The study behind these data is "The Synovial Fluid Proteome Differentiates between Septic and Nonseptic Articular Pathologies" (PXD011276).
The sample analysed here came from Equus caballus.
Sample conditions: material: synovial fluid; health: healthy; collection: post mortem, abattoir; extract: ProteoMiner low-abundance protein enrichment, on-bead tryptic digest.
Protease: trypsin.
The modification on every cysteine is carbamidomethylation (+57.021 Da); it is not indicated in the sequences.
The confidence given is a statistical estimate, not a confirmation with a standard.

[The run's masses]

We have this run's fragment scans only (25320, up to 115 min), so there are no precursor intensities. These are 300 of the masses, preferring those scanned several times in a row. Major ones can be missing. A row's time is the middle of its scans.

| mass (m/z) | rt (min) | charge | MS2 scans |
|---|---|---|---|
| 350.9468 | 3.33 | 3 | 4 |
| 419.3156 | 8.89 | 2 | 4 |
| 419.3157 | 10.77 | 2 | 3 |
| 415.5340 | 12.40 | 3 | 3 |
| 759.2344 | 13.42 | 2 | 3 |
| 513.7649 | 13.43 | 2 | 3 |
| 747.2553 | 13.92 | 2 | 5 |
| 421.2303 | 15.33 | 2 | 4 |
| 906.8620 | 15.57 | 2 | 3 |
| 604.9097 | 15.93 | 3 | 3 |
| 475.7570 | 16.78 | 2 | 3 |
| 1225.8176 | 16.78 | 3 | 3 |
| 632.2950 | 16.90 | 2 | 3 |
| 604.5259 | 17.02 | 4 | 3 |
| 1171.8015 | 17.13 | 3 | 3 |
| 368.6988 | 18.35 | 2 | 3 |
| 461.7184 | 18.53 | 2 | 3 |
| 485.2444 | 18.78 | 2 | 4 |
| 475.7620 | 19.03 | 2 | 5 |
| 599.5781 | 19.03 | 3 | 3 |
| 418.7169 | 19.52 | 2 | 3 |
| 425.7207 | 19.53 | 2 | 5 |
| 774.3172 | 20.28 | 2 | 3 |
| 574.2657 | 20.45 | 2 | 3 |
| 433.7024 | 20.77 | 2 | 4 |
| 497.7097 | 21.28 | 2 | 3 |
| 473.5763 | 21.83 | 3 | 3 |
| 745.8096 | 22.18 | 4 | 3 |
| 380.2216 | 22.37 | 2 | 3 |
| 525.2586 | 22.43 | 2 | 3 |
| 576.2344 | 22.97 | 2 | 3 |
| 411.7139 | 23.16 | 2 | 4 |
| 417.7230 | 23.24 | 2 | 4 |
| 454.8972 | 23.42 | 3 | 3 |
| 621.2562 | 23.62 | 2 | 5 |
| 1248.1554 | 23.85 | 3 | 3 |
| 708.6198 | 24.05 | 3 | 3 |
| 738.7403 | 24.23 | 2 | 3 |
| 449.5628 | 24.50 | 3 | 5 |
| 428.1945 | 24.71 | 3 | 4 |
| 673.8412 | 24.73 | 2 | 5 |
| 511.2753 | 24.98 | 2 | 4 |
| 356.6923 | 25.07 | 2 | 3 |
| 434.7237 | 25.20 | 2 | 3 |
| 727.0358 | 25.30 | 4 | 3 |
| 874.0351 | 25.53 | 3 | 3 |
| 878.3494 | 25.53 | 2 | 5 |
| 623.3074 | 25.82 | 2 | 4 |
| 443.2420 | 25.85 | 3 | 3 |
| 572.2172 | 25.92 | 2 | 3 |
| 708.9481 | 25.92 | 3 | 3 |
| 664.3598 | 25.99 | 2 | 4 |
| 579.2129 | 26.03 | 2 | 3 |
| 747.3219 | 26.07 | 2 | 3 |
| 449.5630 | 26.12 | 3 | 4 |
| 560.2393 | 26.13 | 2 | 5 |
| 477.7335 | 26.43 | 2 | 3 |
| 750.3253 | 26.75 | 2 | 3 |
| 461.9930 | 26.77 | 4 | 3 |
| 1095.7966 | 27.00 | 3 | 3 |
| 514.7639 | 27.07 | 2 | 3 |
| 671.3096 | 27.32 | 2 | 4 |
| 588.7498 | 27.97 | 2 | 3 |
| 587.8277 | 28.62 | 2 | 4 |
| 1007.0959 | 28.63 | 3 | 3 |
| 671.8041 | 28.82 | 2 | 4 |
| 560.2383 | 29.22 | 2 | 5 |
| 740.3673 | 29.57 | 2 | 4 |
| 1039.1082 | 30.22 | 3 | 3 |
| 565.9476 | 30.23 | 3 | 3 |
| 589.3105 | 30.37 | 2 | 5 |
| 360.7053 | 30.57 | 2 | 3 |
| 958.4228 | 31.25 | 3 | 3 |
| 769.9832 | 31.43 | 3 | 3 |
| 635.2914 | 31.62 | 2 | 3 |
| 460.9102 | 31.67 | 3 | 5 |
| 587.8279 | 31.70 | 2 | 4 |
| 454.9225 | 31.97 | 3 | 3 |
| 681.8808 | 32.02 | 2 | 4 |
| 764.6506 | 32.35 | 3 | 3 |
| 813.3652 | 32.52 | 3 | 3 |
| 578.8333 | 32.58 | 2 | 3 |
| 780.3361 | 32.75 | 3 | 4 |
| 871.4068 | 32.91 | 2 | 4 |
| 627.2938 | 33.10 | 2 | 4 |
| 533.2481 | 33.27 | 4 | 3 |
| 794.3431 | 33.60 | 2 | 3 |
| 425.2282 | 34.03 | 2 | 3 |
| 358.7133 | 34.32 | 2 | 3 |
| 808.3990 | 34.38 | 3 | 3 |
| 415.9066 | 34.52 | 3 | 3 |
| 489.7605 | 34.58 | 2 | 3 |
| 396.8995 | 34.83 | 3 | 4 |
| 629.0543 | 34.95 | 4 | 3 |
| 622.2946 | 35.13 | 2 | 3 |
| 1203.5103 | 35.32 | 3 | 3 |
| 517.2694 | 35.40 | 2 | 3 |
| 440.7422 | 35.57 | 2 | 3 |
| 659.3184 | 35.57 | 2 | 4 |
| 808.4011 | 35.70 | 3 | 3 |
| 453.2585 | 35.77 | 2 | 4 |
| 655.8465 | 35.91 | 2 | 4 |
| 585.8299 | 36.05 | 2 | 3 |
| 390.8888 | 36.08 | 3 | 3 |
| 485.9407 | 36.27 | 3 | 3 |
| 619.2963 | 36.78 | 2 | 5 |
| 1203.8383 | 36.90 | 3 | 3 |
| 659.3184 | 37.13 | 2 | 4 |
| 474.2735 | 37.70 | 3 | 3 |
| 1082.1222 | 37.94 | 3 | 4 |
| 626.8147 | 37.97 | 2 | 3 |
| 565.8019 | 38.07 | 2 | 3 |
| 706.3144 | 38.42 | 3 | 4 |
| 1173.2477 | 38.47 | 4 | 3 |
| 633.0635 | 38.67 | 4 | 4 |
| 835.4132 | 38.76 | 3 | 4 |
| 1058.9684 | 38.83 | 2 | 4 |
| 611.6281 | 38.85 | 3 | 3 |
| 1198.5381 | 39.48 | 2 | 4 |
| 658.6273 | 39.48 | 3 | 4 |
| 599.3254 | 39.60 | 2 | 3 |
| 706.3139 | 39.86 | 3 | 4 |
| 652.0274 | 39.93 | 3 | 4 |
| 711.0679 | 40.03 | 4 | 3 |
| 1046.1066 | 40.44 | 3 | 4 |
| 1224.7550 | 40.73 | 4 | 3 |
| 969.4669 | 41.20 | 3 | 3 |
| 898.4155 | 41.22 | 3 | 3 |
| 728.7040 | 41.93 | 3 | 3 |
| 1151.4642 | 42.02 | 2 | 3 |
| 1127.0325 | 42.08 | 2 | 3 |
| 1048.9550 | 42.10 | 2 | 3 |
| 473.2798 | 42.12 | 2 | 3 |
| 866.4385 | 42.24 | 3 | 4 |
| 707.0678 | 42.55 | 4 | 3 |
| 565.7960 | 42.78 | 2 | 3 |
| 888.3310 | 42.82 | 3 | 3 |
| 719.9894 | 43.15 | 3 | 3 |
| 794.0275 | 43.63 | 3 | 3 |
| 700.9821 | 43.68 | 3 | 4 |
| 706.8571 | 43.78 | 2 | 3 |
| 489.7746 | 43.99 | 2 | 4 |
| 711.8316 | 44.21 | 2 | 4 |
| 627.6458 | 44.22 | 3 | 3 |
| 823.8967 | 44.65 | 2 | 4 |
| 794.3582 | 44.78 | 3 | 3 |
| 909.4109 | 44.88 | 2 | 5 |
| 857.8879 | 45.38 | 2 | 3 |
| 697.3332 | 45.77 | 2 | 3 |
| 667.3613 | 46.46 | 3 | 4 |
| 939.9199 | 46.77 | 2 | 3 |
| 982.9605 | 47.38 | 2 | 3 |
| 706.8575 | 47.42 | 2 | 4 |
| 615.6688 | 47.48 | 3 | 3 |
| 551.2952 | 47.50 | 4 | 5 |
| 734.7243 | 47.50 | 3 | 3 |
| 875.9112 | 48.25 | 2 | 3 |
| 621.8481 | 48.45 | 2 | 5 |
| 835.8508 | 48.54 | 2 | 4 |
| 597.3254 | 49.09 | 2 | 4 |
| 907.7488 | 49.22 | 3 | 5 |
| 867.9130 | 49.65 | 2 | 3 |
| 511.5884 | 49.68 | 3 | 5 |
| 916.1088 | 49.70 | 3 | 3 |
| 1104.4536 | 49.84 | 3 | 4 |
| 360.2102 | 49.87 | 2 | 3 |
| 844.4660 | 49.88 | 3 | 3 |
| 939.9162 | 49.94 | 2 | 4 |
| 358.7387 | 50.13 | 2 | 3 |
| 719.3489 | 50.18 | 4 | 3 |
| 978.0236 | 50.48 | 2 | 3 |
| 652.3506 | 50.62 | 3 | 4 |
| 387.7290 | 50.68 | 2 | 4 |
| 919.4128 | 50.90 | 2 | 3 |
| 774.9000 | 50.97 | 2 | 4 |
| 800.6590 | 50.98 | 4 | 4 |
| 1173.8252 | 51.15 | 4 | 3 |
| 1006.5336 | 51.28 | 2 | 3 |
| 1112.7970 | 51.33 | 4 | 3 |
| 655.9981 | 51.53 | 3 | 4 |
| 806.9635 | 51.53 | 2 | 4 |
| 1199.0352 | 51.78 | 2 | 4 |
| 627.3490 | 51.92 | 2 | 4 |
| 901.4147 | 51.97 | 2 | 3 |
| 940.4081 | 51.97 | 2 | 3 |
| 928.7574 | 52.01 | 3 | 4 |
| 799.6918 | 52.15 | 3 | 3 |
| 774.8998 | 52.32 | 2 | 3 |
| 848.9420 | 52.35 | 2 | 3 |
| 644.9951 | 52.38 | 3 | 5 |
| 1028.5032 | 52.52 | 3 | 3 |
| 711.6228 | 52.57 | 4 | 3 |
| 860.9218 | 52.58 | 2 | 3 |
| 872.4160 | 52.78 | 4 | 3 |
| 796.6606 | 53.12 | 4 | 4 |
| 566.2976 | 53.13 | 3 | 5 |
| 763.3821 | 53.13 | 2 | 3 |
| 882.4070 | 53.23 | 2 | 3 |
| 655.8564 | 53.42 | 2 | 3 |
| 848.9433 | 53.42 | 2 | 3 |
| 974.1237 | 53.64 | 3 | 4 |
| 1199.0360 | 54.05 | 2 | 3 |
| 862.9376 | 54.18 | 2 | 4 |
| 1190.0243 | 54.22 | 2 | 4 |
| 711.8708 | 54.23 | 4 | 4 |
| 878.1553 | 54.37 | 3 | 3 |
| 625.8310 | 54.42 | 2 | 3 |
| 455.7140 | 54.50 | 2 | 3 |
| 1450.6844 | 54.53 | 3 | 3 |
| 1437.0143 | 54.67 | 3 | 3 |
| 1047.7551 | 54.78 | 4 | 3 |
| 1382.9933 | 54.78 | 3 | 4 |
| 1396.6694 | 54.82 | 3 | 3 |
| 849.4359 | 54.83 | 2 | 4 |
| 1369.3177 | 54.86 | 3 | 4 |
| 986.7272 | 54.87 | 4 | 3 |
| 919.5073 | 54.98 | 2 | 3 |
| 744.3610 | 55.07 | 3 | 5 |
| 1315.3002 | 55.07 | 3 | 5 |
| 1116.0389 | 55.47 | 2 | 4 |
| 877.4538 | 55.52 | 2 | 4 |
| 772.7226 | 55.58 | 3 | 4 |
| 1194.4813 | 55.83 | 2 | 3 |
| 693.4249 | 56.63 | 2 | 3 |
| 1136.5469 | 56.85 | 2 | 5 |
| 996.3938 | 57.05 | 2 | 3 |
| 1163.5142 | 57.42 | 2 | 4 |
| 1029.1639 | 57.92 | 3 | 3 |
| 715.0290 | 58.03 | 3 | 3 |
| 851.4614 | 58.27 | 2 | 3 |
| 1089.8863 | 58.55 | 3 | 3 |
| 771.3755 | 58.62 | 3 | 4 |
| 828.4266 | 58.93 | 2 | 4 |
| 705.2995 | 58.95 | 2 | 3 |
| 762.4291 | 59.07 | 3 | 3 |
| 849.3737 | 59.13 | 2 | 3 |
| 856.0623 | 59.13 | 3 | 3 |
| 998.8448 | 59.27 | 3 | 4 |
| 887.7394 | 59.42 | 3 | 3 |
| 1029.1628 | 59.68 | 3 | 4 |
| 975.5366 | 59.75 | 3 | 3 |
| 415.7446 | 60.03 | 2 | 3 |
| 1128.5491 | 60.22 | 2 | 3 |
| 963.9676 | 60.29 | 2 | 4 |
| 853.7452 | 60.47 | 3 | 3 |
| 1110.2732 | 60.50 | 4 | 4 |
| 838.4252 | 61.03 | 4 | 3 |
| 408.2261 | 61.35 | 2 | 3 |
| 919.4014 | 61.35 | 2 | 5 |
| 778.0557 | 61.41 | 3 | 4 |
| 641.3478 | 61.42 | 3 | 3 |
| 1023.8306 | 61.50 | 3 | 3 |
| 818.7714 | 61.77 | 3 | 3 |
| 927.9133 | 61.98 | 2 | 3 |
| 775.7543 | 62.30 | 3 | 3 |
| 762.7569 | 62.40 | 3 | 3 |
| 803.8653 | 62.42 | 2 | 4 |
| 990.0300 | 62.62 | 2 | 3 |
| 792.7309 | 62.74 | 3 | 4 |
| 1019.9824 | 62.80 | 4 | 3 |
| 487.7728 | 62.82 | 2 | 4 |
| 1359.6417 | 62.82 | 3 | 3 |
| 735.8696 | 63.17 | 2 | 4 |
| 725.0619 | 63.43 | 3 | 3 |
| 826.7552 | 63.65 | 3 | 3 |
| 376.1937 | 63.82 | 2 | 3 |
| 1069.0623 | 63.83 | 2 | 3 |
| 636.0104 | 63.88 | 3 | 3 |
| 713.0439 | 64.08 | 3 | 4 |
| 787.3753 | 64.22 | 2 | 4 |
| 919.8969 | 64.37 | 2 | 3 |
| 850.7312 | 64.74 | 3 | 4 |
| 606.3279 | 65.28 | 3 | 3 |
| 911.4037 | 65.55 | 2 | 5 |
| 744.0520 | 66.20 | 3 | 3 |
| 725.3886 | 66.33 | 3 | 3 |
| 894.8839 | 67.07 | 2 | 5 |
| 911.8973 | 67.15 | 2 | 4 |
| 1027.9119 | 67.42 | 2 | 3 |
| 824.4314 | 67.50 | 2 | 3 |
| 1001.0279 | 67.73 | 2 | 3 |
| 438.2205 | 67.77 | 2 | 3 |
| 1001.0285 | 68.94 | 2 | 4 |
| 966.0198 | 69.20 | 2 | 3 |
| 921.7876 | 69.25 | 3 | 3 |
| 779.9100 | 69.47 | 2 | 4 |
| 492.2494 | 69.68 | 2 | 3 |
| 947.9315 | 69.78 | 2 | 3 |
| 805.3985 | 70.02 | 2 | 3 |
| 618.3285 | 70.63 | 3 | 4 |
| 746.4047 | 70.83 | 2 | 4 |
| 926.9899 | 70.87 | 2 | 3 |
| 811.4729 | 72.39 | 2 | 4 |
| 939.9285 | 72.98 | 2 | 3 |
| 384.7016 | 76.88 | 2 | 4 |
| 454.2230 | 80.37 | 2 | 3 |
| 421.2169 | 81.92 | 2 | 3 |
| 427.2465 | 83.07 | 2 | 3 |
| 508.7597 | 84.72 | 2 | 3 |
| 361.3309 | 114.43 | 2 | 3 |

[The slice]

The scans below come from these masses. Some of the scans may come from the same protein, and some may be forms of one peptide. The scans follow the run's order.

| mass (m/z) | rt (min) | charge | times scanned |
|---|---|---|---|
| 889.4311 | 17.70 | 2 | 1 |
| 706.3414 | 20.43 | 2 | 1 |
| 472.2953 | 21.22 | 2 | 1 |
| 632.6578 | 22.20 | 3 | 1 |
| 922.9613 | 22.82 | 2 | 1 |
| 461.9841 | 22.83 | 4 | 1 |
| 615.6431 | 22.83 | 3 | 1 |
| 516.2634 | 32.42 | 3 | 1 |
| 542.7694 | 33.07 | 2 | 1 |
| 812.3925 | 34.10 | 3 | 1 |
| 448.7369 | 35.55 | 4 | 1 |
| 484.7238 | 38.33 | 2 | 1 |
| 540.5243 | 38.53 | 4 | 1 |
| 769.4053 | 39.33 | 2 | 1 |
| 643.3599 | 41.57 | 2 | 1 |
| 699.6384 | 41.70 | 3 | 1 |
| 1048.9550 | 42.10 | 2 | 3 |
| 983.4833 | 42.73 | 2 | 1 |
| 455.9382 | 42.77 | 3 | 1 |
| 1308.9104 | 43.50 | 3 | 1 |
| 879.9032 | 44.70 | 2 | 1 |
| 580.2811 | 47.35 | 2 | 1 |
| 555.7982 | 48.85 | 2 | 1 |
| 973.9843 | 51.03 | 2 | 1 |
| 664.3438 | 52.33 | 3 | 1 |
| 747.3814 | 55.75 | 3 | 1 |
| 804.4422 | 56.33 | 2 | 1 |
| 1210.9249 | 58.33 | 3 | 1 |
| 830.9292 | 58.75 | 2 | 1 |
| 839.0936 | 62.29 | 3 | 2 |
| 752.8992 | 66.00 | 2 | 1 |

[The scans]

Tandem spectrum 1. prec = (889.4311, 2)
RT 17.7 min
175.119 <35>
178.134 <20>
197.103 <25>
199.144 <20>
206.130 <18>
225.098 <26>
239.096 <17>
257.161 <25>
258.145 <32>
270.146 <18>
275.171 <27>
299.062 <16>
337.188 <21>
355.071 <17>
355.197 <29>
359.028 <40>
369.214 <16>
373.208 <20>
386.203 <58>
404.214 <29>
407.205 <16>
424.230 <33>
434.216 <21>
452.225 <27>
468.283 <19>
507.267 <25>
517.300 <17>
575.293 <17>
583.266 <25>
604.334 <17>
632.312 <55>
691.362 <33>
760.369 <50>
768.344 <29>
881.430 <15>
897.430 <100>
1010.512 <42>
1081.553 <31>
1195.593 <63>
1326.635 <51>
ID: LNSHMNALHQGSQANR
ID confidence: 99%
Protein: Glucose-6-phosphate 1-dehydrogenase (G6PD, F7DMG5)
Fragment annotation:
175.119  y1
575.293  y5
632.312  y6
760.369  y7
897.430  y8
1010.512  y9
1081.553  y10
1195.593  y11
1326.635  y12
452.225  b4
583.266  b5
768.344  b7
881.430  b8
434.216  b4-H2O
424.230  a4
197.103  internal SH-CO
225.098  internal SH

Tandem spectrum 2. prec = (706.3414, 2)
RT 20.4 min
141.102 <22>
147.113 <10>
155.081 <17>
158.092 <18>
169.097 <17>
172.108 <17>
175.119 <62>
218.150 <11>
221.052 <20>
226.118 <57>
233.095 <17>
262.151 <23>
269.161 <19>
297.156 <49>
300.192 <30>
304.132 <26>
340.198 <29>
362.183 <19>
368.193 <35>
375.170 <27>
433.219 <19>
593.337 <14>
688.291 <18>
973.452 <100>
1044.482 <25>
ID: APGAAAPSSGPCAAAR
ID confidence: 90%
Protein: Phosphatidylinositol 3,4,5-trisphosphate-dependent Rac exchanger 1 protein (PREX1, F7BZV9)
Fragment annotation:
175.119  y1
973.452  y10
1044.482  y11
169.097  b2
226.118  b3
297.156  b4
368.193  b5
158.092  y1-NH3
141.102  a2
269.161  a4
340.198  a5
155.081  internal PG

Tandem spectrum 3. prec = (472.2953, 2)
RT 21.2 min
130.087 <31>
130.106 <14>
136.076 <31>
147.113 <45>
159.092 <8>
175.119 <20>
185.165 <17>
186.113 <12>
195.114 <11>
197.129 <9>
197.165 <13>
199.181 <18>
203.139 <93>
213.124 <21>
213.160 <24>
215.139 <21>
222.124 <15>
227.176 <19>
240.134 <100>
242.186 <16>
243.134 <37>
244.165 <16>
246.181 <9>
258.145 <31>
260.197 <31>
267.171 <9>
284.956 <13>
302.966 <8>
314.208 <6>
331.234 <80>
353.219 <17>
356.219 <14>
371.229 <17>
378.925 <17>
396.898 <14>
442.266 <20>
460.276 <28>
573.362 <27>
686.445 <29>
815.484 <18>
ID: KEIEIAIK
ID confidence: 95%
Protein: RNA-directed DNA polymerase (A0A3Q2HNW1)
Fragment annotation:
147.113  y1
260.197  y2
331.234  y3
573.362  y5
686.445  y6
815.484  y7
258.145  b2
371.229  b3
130.087  y1-NH3
242.186  y2-H2O
314.208  y3-NH3
240.134  b2-H2O
353.219  b3-H2O
215.139  internal EI-CO
243.134  internal EI
356.219  internal IEI

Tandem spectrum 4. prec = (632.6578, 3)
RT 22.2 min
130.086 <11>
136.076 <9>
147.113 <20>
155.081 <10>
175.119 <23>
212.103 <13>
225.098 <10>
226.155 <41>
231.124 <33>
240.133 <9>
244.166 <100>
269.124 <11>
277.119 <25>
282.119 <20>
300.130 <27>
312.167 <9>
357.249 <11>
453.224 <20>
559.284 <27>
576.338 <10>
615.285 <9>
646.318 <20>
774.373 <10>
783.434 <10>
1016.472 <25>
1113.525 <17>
ID: KNPAASTLPGGGAQSPSAER
ID confidence: 90%
Protein: Golgi associated, gamma adaptin ear containing, ARF binding protein 2 (GGA2, A0A9L0R3Y1)
Fragment annotation:
175.119  y1
559.284  y5
646.318  y6
774.373  y7
1016.472  y11
1113.525  y12
783.434  b8
212.103  internal PGG
240.133  internal PAA
269.124  internal PGGG

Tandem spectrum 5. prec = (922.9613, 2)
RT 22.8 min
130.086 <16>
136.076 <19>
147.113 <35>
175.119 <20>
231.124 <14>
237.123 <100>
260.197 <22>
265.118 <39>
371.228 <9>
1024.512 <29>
ID: TYEEGLKHEANNAQLK
ID confidence: 90%
Protein: Stress-induced-phosphoprotein 1 (STIP1, F7E1X2)
Fragment annotation:
147.113  y1
260.197  y2
1024.512  y9
265.118  b2
130.086  y1-NH3
371.228  y3-NH3
237.123  a2
136.076  Imm-Y

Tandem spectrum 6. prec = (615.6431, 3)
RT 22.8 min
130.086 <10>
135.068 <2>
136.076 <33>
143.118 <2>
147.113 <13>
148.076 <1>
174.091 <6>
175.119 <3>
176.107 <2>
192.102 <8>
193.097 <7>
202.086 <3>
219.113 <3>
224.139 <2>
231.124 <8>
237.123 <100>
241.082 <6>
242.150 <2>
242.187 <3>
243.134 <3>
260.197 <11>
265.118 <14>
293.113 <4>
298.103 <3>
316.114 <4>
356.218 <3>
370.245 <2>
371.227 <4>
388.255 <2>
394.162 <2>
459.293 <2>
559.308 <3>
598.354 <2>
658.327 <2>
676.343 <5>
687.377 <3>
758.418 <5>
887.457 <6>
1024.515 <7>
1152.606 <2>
Same neutral mass as scan 5, at another charge and at about the same time. Recurring here: scan 5's b2, y1, y2 and y9.
ID: TYEEGLKHEANNAQLK
ID confidence: 99%
Protein: Stress-induced-phosphoprotein 1 (STIP1, F7E1X2)
Fragment annotation:
147.113  y1
260.197  y2
388.255  y3
459.293  y4
687.377  y6
758.418  y7
887.457  y8
1024.515  y9
1152.606  y10
265.118  b2
394.162  b3
130.086  y1-NH3
242.187  y2-H2O
370.245  y3-H2O
371.227  y3-NH3
237.123  a2
242.150  internal QL
293.113  internal YE
298.103  internal EEG-H2O
316.114  internal EEG
136.076  Imm-Y

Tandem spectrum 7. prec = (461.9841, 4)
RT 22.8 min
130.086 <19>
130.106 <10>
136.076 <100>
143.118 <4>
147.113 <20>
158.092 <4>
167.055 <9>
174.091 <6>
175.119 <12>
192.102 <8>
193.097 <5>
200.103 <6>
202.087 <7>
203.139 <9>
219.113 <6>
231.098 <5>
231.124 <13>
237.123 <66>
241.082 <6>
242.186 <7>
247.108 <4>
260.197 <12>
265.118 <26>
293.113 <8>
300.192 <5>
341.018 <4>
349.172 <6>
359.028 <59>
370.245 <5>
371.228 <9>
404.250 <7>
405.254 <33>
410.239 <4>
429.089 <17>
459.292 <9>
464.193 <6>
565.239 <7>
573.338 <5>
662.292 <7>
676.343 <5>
The same neutral mass as scan 6, in a different charge state and at about the same time. Shared peaks include scan 6's b2, y1, y2 and y4.
ID: TYEEGLKHEANNAQLK
ID confidence: 90%
Protein: Stress-induced-phosphoprotein 1 (STIP1, F7E1X2)
Fragment annotation:
147.113  y1
260.197  y2
459.292  y4
573.338  y5
265.118  b2
130.086  y1-NH3
242.186  y2-H2O
370.245  y3-H2O
371.228  y3-NH3
247.108  b2-H2O
237.123  a2
200.103  internal AQ
293.113  internal YE
136.076  Imm-Y

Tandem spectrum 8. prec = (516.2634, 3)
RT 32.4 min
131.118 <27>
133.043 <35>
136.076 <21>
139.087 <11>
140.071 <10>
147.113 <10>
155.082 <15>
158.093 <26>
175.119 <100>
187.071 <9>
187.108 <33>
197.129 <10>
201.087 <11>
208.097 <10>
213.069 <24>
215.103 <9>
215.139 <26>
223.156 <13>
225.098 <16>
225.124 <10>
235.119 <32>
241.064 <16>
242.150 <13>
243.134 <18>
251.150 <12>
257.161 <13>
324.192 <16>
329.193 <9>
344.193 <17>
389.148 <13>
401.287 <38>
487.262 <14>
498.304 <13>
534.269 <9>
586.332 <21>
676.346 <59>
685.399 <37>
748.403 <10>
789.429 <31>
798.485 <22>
ID: LEDVDQVTLHSYK
ID confidence: 90%
Protein: Inter-alpha-trypsin inhibitor heavy chain 2 (ITIH2, F7DAF6)
Fragment annotation:
147.113  y1
534.269  y4
748.403  y6
243.134  b2
225.124  b2-H2O
215.139  a2
136.076  Imm-Y

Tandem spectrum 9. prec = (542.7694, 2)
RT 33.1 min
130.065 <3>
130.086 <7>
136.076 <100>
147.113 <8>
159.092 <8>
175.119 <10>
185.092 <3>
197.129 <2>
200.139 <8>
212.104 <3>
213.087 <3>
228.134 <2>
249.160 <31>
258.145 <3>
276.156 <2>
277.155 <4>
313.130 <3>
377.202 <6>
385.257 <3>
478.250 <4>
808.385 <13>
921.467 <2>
ID: YLGSWTTEK
ID confidence: 99%
Protein: Golgi associated, gamma adaptin ear containing, ARF binding protein 2 (GGA2, A0A9L0R3Y1)
Fragment annotation:
147.113  y1
276.156  y2
377.202  y3
478.250  y4
808.385  y7
921.467  y8
277.155  b2
130.086  y1-NH3
258.145  y2-H2O
249.160  a2
136.076  Imm-Y
159.092  Imm-W

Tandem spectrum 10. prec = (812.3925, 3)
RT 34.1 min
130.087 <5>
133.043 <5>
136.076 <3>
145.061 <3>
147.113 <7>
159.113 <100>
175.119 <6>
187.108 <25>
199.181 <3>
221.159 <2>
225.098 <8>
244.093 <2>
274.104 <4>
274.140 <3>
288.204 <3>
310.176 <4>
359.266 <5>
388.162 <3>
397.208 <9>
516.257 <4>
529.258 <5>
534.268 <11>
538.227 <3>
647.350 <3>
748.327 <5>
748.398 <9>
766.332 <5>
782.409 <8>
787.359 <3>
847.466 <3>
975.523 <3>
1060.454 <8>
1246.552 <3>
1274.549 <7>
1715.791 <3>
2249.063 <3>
Compared with scan 8, the neutral mass is about 888.39 Da heavier. The peaks in common include scan 8's y1, y4 and y6.
ID: SVSGESGERLEDVDQVTLHSYK
ID confidence: 99%
Protein: Inter-alpha-trypsin inhibitor heavy chain 2 (ITIH2, F7DAF6)
Fragment annotation:
147.113  y1
310.176  y2
397.208  y3
534.268  y4
647.350  y5
748.398  y6
847.466  y7
975.523  y8
2249.063  y20
187.108  b2
274.140  b3
1246.552  b12
130.087  y1-NH3
516.257  y4-H2O
159.113  a2
145.061  internal SG
225.098  internal HS
244.093  internal DQ
274.104  internal SGE
388.162  internal HSY
136.076  Imm-Y

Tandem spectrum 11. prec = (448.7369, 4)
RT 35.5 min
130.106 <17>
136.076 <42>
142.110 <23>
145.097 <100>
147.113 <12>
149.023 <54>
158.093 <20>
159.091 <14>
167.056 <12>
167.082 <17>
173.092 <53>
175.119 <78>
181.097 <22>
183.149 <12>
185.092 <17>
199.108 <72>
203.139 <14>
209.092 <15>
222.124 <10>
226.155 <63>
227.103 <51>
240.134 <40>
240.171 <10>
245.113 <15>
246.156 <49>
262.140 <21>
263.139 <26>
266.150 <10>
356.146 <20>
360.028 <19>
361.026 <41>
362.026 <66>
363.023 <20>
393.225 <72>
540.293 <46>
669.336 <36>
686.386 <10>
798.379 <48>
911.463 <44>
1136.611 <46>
ID: ATPEEKPKLEEFFAR
ID confidence: 99%
Protein: Glucose-6-phosphate 1-dehydrogenase (G6PD, F7DMG5)
Fragment annotation:
175.119  y1
246.156  y2
393.225  y3
540.293  y4
669.336  y5
798.379  y6
911.463  y7
1136.611  y9
173.092  b2
158.093  y1-NH3
262.140  y4-NH3^2
145.097  a2
181.097  internal TP-H2O
199.108  internal TP
209.092  internal PE-H2O
226.155  internal KP
227.103  internal PE
356.146  internal PEE

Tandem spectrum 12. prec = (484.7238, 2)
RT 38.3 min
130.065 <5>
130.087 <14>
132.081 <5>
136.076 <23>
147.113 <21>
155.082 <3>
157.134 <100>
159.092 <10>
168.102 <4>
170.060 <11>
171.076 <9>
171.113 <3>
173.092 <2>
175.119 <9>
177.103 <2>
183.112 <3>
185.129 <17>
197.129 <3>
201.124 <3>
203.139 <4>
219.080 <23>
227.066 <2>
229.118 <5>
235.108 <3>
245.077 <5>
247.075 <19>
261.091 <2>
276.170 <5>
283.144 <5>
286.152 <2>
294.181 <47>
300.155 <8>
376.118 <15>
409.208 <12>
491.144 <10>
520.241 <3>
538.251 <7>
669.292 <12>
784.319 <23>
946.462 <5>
ID: ALDMEDFK
ID confidence: 99%
Protein: Inter-alpha-trypsin inhibitor heavy chain 2 (ITIH2, F7DAF6)
Fragment annotation:
147.113  y1
294.181  y2
409.208  y3
538.251  y4
669.292  y5
784.319  y6
185.129  b2
300.155  b3
130.087  y1-NH3
276.170  y2-H2O
520.241  y4-H2O
157.134  a2
201.124  internal LD-CO
219.080  internal DM-CO
227.066  internal ED-H2O
229.118  internal LD
245.077  internal ED
247.075  internal DM
261.091  internal ME
376.118  internal DME
491.144  internal DMED

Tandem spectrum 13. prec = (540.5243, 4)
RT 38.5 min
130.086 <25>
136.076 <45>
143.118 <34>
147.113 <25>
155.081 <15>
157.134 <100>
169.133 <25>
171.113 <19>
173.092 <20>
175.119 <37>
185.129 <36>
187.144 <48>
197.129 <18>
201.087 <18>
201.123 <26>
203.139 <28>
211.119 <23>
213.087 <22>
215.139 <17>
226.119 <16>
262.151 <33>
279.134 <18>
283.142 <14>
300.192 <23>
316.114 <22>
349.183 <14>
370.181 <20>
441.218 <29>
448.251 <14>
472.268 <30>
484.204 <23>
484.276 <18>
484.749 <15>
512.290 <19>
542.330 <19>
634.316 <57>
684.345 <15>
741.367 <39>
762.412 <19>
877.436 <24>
ID: ARPFPDGLAEDIDKGEVSSR
ID confidence: 99%
Protein: Elongation factor 2 (EEF2, F6UUS3)
Fragment annotation:
175.119  y1
262.151  y2
349.183  y3
448.251  y4
634.316  y6
762.412  y7
877.436  y8
472.268  b4
684.345  b6
741.367  b7
211.119  b2-NH3
316.114  internal AED

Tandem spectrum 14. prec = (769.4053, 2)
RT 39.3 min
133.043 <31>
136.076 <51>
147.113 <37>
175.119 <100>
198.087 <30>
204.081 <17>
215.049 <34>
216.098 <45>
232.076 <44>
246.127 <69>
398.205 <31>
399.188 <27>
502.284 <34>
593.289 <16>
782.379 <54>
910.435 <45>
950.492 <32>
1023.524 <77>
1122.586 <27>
ID: QSSLVLQGTNFSTR
ID confidence: 90%
Protein: Angiopoietin-2 (ANGPT4, F6YF49)
Fragment annotation:
175.119  y1
782.379  y7
910.435  y8
1023.524  y9
1122.586  y10
216.098  b2
198.087  b2-H2O
398.205  b4-H2O
399.188  b4-NH3

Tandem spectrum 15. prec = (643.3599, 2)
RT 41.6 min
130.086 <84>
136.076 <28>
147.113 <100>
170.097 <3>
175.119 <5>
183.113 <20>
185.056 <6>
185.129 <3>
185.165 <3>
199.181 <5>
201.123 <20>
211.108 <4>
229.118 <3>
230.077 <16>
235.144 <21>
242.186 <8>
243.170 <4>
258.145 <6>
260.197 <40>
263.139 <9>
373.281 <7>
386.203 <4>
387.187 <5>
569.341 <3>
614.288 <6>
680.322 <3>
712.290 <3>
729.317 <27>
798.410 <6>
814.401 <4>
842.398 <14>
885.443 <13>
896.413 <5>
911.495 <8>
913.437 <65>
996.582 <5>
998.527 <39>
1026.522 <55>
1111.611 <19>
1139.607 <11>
ID: DNLDRDIALLK
ID confidence: 98%
Protein: Prothrombin (F2, F7BFJ1)
Fragment annotation:
147.113  y1
260.197  y2
373.281  y3
230.077  b2
614.288  b5
729.317  b6
842.398  b7
913.437  b8
1026.522  b9
1139.607  b10
130.086  y1-NH3
242.186  y2-H2O
243.170  y2-NH3
712.290  b6-NH3
896.413  b8-NH3
814.401  a7
885.443  a8
998.527  a9
1111.611  a10
185.129  internal IA
201.123  internal LD-CO
229.118  internal LD

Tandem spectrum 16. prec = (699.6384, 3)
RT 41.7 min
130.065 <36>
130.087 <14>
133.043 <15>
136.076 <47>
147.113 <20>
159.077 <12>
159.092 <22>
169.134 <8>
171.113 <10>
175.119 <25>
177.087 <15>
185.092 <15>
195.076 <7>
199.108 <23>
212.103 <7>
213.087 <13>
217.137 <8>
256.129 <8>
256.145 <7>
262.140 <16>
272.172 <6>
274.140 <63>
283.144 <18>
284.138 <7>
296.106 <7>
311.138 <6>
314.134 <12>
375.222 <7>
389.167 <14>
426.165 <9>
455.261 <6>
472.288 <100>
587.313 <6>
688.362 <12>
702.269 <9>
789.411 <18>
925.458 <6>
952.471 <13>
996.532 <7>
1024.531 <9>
ID: NPDGSSSGPWCYTTDPTVR
ID confidence: 90%
Protein: Prothrombin (F2, F7BFJ1)
Fragment annotation:
175.119  y1
472.288  y4
587.313  y5
688.362  y6
789.411  y7
952.471  y8
212.103  b2
702.269  b8
455.261  y4-NH3
195.076  b2-NH3
171.113  internal PT-CO
185.092  internal PD-CO
199.108  internal PT
213.087  internal PD
256.145  internal PW-CO
284.138  internal PW
314.134  internal TDP
133.043  Imm-C(cam)
136.076  Imm-Y
159.092  Imm-W

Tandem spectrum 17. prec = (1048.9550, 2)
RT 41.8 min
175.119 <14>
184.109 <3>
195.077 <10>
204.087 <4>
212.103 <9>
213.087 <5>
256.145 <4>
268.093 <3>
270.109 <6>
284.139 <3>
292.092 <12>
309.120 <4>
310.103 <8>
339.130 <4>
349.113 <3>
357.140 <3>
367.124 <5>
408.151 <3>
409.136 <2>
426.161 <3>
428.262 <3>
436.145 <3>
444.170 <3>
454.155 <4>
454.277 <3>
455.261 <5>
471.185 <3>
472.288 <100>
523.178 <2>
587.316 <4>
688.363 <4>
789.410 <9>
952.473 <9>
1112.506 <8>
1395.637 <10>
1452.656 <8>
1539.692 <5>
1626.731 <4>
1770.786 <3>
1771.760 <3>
Same neutral mass as scan 16, in a different charge state and at about the same time. Shared peaks include that scan's b2, y1, y4, y5, y6, y7 and y8.
ID: NPDGSSSGPWCYTTDPTVR
ID confidence: 99%
Protein: Prothrombin (F2, F7BFJ1)
Fragment annotation:
175.119  y1
472.288  y4
587.316  y5
688.363  y6
789.410  y7
952.473  y8
1112.506  y9
1395.637  y11
1452.656  y12
1539.692  y13
1626.731  y14
1770.786  y16
212.103  b2
471.185  b5
454.277  y4-H2O
455.261  y4-NH3
195.077  b2-NH3
309.120  b3-H2O
310.103  b3-NH3
367.124  b4-NH3
454.155  b5-NH3
184.109  a2
213.087  internal PD
256.145  internal PW-CO
270.109  internal PDG
284.139  internal PW
357.140  internal PDGS
444.170  internal PWC

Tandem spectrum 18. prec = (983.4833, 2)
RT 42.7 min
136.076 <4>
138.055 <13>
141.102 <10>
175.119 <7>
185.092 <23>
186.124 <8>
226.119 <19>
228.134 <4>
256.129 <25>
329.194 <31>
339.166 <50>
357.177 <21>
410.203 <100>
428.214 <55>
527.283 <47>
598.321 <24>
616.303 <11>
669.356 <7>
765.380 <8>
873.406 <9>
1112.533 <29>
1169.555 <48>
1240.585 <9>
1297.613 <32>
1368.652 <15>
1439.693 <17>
ID: (+42.01)-AAATAVAAGAGPAAGAESAEGPR
ID confidence: 99%
Protein: Golgi associated, gamma adaptin ear containing, ARF binding protein 2 (GGA2, A0A9L0R3Y1)
Fragment annotation:
175.119  y1
329.194  y3
616.303  y6
873.406  y9
1112.533  y12
1169.555  y13
1240.585  y14
1297.613  y15
1368.652  y16
1439.693  y17
185.092  b2
256.129  b3
357.177  b4
428.214  b5
527.283  b6
598.321  b7
669.356  b8
339.166  b4-H2O
410.203  b5-H2O
228.134  a3
226.119  internal AGP

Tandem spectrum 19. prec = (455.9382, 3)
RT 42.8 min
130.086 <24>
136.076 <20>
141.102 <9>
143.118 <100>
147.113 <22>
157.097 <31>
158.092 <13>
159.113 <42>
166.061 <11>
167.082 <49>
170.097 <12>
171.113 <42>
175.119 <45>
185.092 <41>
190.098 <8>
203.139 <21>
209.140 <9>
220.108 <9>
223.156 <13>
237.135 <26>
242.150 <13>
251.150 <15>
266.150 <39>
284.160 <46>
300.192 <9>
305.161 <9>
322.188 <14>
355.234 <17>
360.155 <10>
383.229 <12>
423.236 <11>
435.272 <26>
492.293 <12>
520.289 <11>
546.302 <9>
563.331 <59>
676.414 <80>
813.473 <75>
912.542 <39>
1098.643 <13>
ID: VAPSVVHLQLFR
ID confidence: 99%
Protein: HtrA serine peptidase 4 (HTRA4, F6QQ32)
Fragment annotation:
175.119  y1
322.188  y2
435.272  y3
563.331  y4
676.414  y5
813.473  y6
912.542  y7
1098.643  y9
171.113  b2
158.092  y1-NH3
305.161  y2-NH3
546.302  y4-NH3
143.118  a2
157.097  internal PS-CO
167.082  internal PS-H2O
185.092  internal PS
209.140  internal VH-CO
223.156  internal HL-CO
237.135  internal VH
242.150  internal LQ
251.150  internal HL
266.150  internal PSV-H2O
284.160  internal PSV
355.234  internal LQL
383.229  internal PSVV
423.236  internal SVVH
492.293  internal HLQL
520.289  internal PSVVH

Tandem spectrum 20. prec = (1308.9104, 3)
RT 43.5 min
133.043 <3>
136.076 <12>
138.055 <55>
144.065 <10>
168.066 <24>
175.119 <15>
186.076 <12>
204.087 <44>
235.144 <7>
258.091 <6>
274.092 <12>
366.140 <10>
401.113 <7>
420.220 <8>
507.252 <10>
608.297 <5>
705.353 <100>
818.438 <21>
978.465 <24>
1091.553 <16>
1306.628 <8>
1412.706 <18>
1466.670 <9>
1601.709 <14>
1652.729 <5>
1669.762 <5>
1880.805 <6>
ID: VYDESIQLDHEGTNPCSVNNGECSQLCLPTSGSTR
ID confidence: 90%
Protein: Prolow-density lipoprotein receptor-related protein 1 (LRP1, F6PMY4)
Fragment annotation:
175.119  y1
420.220  y4
507.252  y5
608.297  y6
705.353  y7
818.438  y8
978.465  y9
1091.553  y10
1306.628  y12
1466.670  y13
1652.729  y15
1880.805  y17
1601.709  b14
235.144  a2
258.091  internal PC
133.043  Imm-C(cam)
136.076  Imm-Y

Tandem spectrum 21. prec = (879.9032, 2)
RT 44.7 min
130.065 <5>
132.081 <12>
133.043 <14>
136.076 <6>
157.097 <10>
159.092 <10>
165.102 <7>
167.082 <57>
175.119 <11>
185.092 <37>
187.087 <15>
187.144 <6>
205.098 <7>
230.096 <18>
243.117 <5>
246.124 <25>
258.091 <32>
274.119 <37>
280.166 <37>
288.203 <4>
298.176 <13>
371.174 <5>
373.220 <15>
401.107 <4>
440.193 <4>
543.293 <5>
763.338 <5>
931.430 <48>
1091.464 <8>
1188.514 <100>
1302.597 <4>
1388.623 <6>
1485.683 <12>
ID: SWPSLPCPATCEPTR
ID confidence: 99%
Protein: HtrA serine peptidase 4 (HTRA4, F6QQ32)
Fragment annotation:
175.119  y1
373.220  y3
763.338  y6
931.430  y8
1091.464  y9
1188.514  y10
1388.623  y12
1485.683  y13
274.119  b2
371.174  b3
440.193  b4-H2O
246.124  a2
157.097  internal PS-CO
167.082  internal PS-H2O
185.092  internal PS
230.096  internal PC-CO
258.091  internal PC
280.166  internal PSL-H2O
298.176  internal PSL
133.043  Imm-C(cam)
159.092  Imm-W

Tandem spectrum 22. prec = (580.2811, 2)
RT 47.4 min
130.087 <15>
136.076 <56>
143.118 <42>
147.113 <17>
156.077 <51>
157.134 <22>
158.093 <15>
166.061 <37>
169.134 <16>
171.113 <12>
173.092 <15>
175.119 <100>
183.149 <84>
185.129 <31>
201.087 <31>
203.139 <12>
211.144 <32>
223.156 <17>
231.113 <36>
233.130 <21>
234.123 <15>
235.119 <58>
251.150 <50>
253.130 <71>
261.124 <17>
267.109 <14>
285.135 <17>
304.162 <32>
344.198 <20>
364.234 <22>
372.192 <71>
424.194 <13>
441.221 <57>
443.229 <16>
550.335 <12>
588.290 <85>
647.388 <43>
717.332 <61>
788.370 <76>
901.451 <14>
ID: (-17.03)-QFLAEFHER
ID confidence: 99%
Protein: HtrA serine peptidase 4 (HTRA4, F6QQ32)
Fragment annotation:
175.119  y1
304.162  y2
441.221  y3
588.290  y4
717.332  y5
788.370  y6
901.451  y7
372.192  b3
443.229  b4
158.093  y1-NH3
424.194  y3-NH3
231.113  a2
344.198  a3
157.134  internal LA-CO
173.092  internal AE-CO
185.129  internal LA
201.087  internal AE
267.109  internal HE
285.135  internal FH

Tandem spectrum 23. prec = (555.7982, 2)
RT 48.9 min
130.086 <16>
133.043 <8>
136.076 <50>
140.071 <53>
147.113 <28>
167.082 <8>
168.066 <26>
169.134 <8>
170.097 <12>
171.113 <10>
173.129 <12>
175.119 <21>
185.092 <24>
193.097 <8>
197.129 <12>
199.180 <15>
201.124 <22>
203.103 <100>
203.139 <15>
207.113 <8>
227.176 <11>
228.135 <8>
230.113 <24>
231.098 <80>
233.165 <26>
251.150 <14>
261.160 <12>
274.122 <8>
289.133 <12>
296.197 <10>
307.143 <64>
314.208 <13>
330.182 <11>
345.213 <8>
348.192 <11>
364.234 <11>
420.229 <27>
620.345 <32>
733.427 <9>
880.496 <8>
ID: TEFISLLCK
ID confidence: 99%
Protein: Myosin IF (MYO1F, A0A9L0TSY5)
Fragment annotation:
147.113  y1
307.143  y2
420.229  y3
620.345  y5
733.427  y6
880.496  y7
231.098  b2
130.086  y1-NH3
289.133  y2-H2O
203.103  a2
173.129  internal IS-CO
199.180  internal LL-CO
201.124  internal IS
227.176  internal LL
233.165  internal FI-CO
261.160  internal FI
274.122  internal LC
296.197  internal ISL-H2O
314.208  internal ISL
330.182  internal FIS-H2O
348.192  internal FIS
133.043  Imm-C(cam)

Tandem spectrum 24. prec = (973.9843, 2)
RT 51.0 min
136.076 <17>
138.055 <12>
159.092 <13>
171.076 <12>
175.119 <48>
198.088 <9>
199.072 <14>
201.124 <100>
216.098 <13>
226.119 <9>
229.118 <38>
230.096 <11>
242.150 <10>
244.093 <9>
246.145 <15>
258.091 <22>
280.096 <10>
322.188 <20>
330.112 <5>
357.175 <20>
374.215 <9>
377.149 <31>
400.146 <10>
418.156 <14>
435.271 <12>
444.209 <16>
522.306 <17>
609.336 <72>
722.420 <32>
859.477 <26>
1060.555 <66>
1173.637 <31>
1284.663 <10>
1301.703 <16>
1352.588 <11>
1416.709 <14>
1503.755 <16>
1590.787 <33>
ID: DLQSSDQLSNHISSLFR
ID confidence: 99%
Protein: Glucose-6-phosphate 1-dehydrogenase (G6PD, F7DMG5)
Fragment annotation:
175.119  y1
322.188  y2
435.271  y3
522.306  y4
609.336  y5
722.420  y6
859.477  y7
1060.555  y9
1173.637  y10
1301.703  y11
1503.755  y13
1590.787  y14
229.118  b2
357.175  b3
444.209  b4
1284.663  y11-NH3
201.124  a2
198.088  internal QS-H2O
216.098  internal QS
242.150  internal LQ
244.093  internal DQ
418.156  internal QSSD

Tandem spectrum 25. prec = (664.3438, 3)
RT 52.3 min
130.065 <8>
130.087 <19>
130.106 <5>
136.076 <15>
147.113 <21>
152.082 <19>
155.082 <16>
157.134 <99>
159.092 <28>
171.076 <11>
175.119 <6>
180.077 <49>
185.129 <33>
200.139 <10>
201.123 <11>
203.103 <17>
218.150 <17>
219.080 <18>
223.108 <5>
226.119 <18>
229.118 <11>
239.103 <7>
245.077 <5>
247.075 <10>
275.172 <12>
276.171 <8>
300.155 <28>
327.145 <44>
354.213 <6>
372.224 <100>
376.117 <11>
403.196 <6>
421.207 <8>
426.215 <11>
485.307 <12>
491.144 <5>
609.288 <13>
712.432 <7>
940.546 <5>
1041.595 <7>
Relative to scan 12, this peptide measures about 1022.58 Da heavier. Recurring here: scan 12's b2, b3 and y1.
ID: ALDMEDFKTEVNILPGAK
ID confidence: 99%
Protein: Inter-alpha-trypsin inhibitor heavy chain 2 (ITIH2, F7DAF6)
Fragment annotation:
147.113  y1
218.150  y2
275.172  y3
372.224  y4
485.307  y5
712.432  y7
940.546  y9
1041.595  y10
185.129  b2
300.155  b3
130.087  y1-NH3
200.139  y2-H2O
201.123  y2-NH3
354.213  y4-H2O
157.134  a2
155.082  internal PG
219.080  internal DM-CO
226.119  internal PGA
229.118  internal LD
245.077  internal ED
247.075  internal DM
276.171  internal FK
376.117  internal DME
491.144  internal DMED

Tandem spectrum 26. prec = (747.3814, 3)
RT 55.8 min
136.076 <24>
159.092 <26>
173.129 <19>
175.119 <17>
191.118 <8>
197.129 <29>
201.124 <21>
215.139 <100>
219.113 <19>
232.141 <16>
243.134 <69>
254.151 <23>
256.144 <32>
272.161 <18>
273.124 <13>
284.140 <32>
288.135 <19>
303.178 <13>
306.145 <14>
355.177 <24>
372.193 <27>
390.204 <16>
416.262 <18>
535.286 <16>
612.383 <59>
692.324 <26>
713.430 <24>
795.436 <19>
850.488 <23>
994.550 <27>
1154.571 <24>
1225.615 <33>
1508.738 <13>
ID: ELFASLAPWACGSHTPVLAGR
ID confidence: 99%
Protein: TBC1 domain family member 9B (TBC1D9B, A0A3Q2H6F3)
Fragment annotation:
175.119  y1
232.141  y2
303.178  y3
416.262  y4
612.383  y6
713.430  y7
850.488  y8
994.550  y10
1154.571  y11
1225.615  y12
1508.738  y14
243.134  b2
390.204  b3
372.193  b3-H2O
215.139  a2
173.129  internal SL-CO
191.118  internal FA-CO
197.129  internal PV
201.124  internal SL
219.113  internal FA
254.151  internal ASL-H2O
256.144  internal PW-CO
272.161  internal ASL
284.140  internal PW
288.135  internal FAS-H2O
306.145  internal FAS
355.177  internal APW
159.092  Imm-W

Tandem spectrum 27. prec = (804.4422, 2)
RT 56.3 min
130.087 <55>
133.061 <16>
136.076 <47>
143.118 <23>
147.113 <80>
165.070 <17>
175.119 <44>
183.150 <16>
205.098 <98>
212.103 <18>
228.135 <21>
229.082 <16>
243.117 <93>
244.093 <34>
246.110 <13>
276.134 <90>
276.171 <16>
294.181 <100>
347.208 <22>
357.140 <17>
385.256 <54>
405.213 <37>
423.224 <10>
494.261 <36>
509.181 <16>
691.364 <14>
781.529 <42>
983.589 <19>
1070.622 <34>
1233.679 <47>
ID: FGAVYSSDGILIPIR
ID confidence: 99%
Protein: Caspase 10 (CASP10, A0A9L0RTV8)
Fragment annotation:
175.119  y1
385.256  y3
781.529  y7
983.589  y9
1070.622  y10
1233.679  y11
205.098  b2
276.134  b3
228.135  internal GAV
136.076  Imm-Y

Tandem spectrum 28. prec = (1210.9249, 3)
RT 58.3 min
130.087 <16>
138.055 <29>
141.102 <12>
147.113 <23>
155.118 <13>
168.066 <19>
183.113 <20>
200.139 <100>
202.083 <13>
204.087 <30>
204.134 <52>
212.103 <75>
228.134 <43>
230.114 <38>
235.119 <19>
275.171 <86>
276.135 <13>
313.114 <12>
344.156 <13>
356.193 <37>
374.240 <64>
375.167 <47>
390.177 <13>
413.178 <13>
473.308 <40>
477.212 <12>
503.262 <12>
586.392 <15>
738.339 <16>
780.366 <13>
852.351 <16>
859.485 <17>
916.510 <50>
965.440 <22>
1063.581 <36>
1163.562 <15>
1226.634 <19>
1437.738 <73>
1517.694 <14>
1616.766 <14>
ID: NIQFNYPHTSVTDVTQNSFPNYFGGSEIVVAGK
ID confidence: 99%
Protein: Inter-alpha-trypsin inhibitor heavy chain 2 (ITIH2, F7DAF6)
Fragment annotation:
147.113  y1
204.134  y2
275.171  y3
374.240  y4
473.308  y5
586.392  y6
859.485  y9
916.510  y10
1063.581  y11
1226.634  y12
1437.738  y14
228.134  b2
356.193  b3
503.262  b4
780.366  b6
1517.694  b13
1616.766  b14
130.087  y1-NH3
200.139  a2
202.083  internal NS
212.103  internal PN
230.114  internal TQ
235.119  internal PH
276.135  internal QF
344.156  internal TQN
375.167  internal NYP
390.177  internal QFN
477.212  internal QNSF

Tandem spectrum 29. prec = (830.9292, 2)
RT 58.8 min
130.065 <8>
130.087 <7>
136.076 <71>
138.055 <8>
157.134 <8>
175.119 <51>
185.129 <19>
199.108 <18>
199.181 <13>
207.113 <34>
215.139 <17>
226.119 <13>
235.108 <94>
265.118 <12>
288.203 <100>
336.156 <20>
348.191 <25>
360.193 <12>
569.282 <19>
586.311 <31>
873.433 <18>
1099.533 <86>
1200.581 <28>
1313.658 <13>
ID: YAILTPETWPQWR
ID confidence: 99%
Protein: Myosin IF (MYO1F, A0A9L0TSY5)
Fragment annotation:
175.119  y1
586.311  y4
873.433  y6
1099.533  y8
1200.581  y9
1313.658  y10
235.108  b2
348.191  b3
569.282  y4-NH3
207.113  a2
157.134  internal AI-CO
185.129  internal AI
199.108  internal TP
215.139  internal LT
226.119  internal PQ
136.076  Imm-Y

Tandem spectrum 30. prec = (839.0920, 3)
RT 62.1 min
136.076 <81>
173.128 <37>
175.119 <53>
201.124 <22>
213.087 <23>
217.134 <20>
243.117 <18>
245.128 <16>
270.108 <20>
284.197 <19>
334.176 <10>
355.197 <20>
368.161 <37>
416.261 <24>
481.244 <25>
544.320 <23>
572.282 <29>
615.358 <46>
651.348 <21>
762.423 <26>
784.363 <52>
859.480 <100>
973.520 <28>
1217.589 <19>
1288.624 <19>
ID: VSNGAGPM(+15.99)VVSLVADENPFAQGALR
ID confidence: 90%
Protein: Gelsolin (GSN, Q28372)
Fragment annotation:
175.119  y1
416.261  y4
544.320  y5
615.358  y6
762.423  y7
859.480  y8
973.520  y9
1217.589  y11
1288.624  y12
173.128  internal SL-CO
201.124  internal SL
217.134  internal PF-CO
245.128  internal PF
284.197  internal LVA
572.282  internal PFAQGA

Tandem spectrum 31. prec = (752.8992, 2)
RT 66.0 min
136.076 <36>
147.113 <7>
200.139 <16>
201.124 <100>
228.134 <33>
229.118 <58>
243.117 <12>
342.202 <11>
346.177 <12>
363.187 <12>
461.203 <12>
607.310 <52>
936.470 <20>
ID: DLLNLSLEPFSEK
ID confidence: 99%
Protein: Protein-glutamine gamma-glutamyltransferase 2 (TGM2, F7DA17)
Fragment annotation:
147.113  y1
363.187  y3
607.310  y5
936.470  y8
229.118  b2
342.202  b3
201.124  a2
200.139  internal LN-CO
228.134  internal LN
461.203  internal EPFS

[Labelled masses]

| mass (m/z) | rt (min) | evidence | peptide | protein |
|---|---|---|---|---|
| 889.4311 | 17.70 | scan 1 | LNSHMNALHQGSQANR | G6PD |
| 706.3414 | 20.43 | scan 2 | APGAAAPSSGPCAAAR | PREX1 |
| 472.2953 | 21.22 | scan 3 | KEIEIAIK | RNA-directed DNA polymerase (A0A3Q2HNW1) |
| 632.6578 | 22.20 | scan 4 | KNPAASTLPGGGAQSPSAER | GGA2 |
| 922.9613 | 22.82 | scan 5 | TYEEGLKHEANNAQLK | STIP1 |
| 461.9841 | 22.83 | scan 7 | TYEEGLKHEANNAQLK | STIP1 |
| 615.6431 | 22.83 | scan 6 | TYEEGLKHEANNAQLK | STIP1 |
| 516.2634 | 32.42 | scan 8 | LEDVDQVTLHSYK | ITIH2 |
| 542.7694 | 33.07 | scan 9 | YLGSWTTEK | GGA2 |
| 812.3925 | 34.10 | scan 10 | SVSGESGERLEDVDQVTLHSYK | ITIH2 |
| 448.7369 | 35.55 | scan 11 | ATPEEKPKLEEFFAR | G6PD |
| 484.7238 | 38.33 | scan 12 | ALDMEDFK | ITIH2 |
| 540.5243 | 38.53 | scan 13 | ARPFPDGLAEDIDKGEVSSR | EEF2 |
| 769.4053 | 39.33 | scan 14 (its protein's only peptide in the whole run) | QSSLVLQGTNFSTR | ANGPT4 (rests on one peptide) |
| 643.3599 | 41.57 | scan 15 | DNLDRDIALLK | Prothrombin (F7BFJ1) |
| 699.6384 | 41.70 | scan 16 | NPDGSSSGPWCYTTDPTVR | Prothrombin (F7BFJ1) |
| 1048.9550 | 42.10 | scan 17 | NPDGSSSGPWCYTTDPTVR | Prothrombin (F7BFJ1) |
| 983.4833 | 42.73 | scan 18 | (+42.01)-AAATAVAAGAGPAAGAESAEGPR | GGA2 |
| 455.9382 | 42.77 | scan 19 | VAPSVVHLQLFR | HTRA4 |
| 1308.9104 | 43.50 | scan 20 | VYDESIQLDHEGTNPCSVNNGECSQLCLPTSGSTR | LRP1 |
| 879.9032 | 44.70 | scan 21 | SWPSLPCPATCEPTR | HTRA4 |
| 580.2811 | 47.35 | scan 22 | (-17.03)-QFLAEFHER | HTRA4 |
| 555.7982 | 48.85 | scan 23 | TEFISLLCK | MYO1F |
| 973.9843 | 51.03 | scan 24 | DLQSSDQLSNHISSLFR | G6PD |
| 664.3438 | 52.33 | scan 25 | ALDMEDFKTEVNILPGAK | ITIH2 |
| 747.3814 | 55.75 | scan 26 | ELFASLAPWACGSHTPVLAGR | TBC1D9B |
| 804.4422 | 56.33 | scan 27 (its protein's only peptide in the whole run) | FGAVYSSDGILIPIR | CASP10 (rests on one peptide) |
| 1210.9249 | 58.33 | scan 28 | NIQFNYPHTSVTDVTQNSFPNYFGGSEIVVAGK | ITIH2 |
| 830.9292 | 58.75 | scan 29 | YAILTPETWPQWR | MYO1F |
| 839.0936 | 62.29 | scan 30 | VSNGAGPM(+15.99)VVSLVADENPFAQGALR | GSN |
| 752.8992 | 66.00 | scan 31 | DLLNLSLEPFSEK | TGM2 |

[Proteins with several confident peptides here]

- Scans 1, 11 and 24: 3 peptides of Glucose-6-phosphate 1-dehydrogenase (G6PD, F7DMG5). These scans cover residues 130-144, 161-176 and 216-232 of its 555 residues.
- Scans 4, 9 and 18: 3 peptides of Golgi associated, gamma adaptin ear containing, ARF binding protein 2 (GGA2, A0A9L0R3Y1). These scans cover residues 2-24, 122-130 and 410-429 of its 626 residues.
- Scans 8, 10, 12, 25 and 28: 5 peptides of Inter-alpha-trypsin inhibitor heavy chain 2 (ITIH2, F7DAF6). These scans cover residues 55-76, 159-176 and 500-532 of its 946 residues.
- Scans 15, 16 and 17: 2 peptides of Prothrombin (F2, F7BFJ1). These scans cover residues 160-178 and 457-467 of its 622 residues.
- Scans 19, 21 and 22: 3 peptides of HtrA serine peptidase 4 (HTRA4, F6QQ32). These scans cover residues 34-48, 182-193 and 365-373 of its 482 residues.
- Scans 23 and 29: 2 peptides of Myosin IF (MYO1F, A0A9L0TSY5). These scans cover residues 671-683 and 886-894 of its 1135 residues.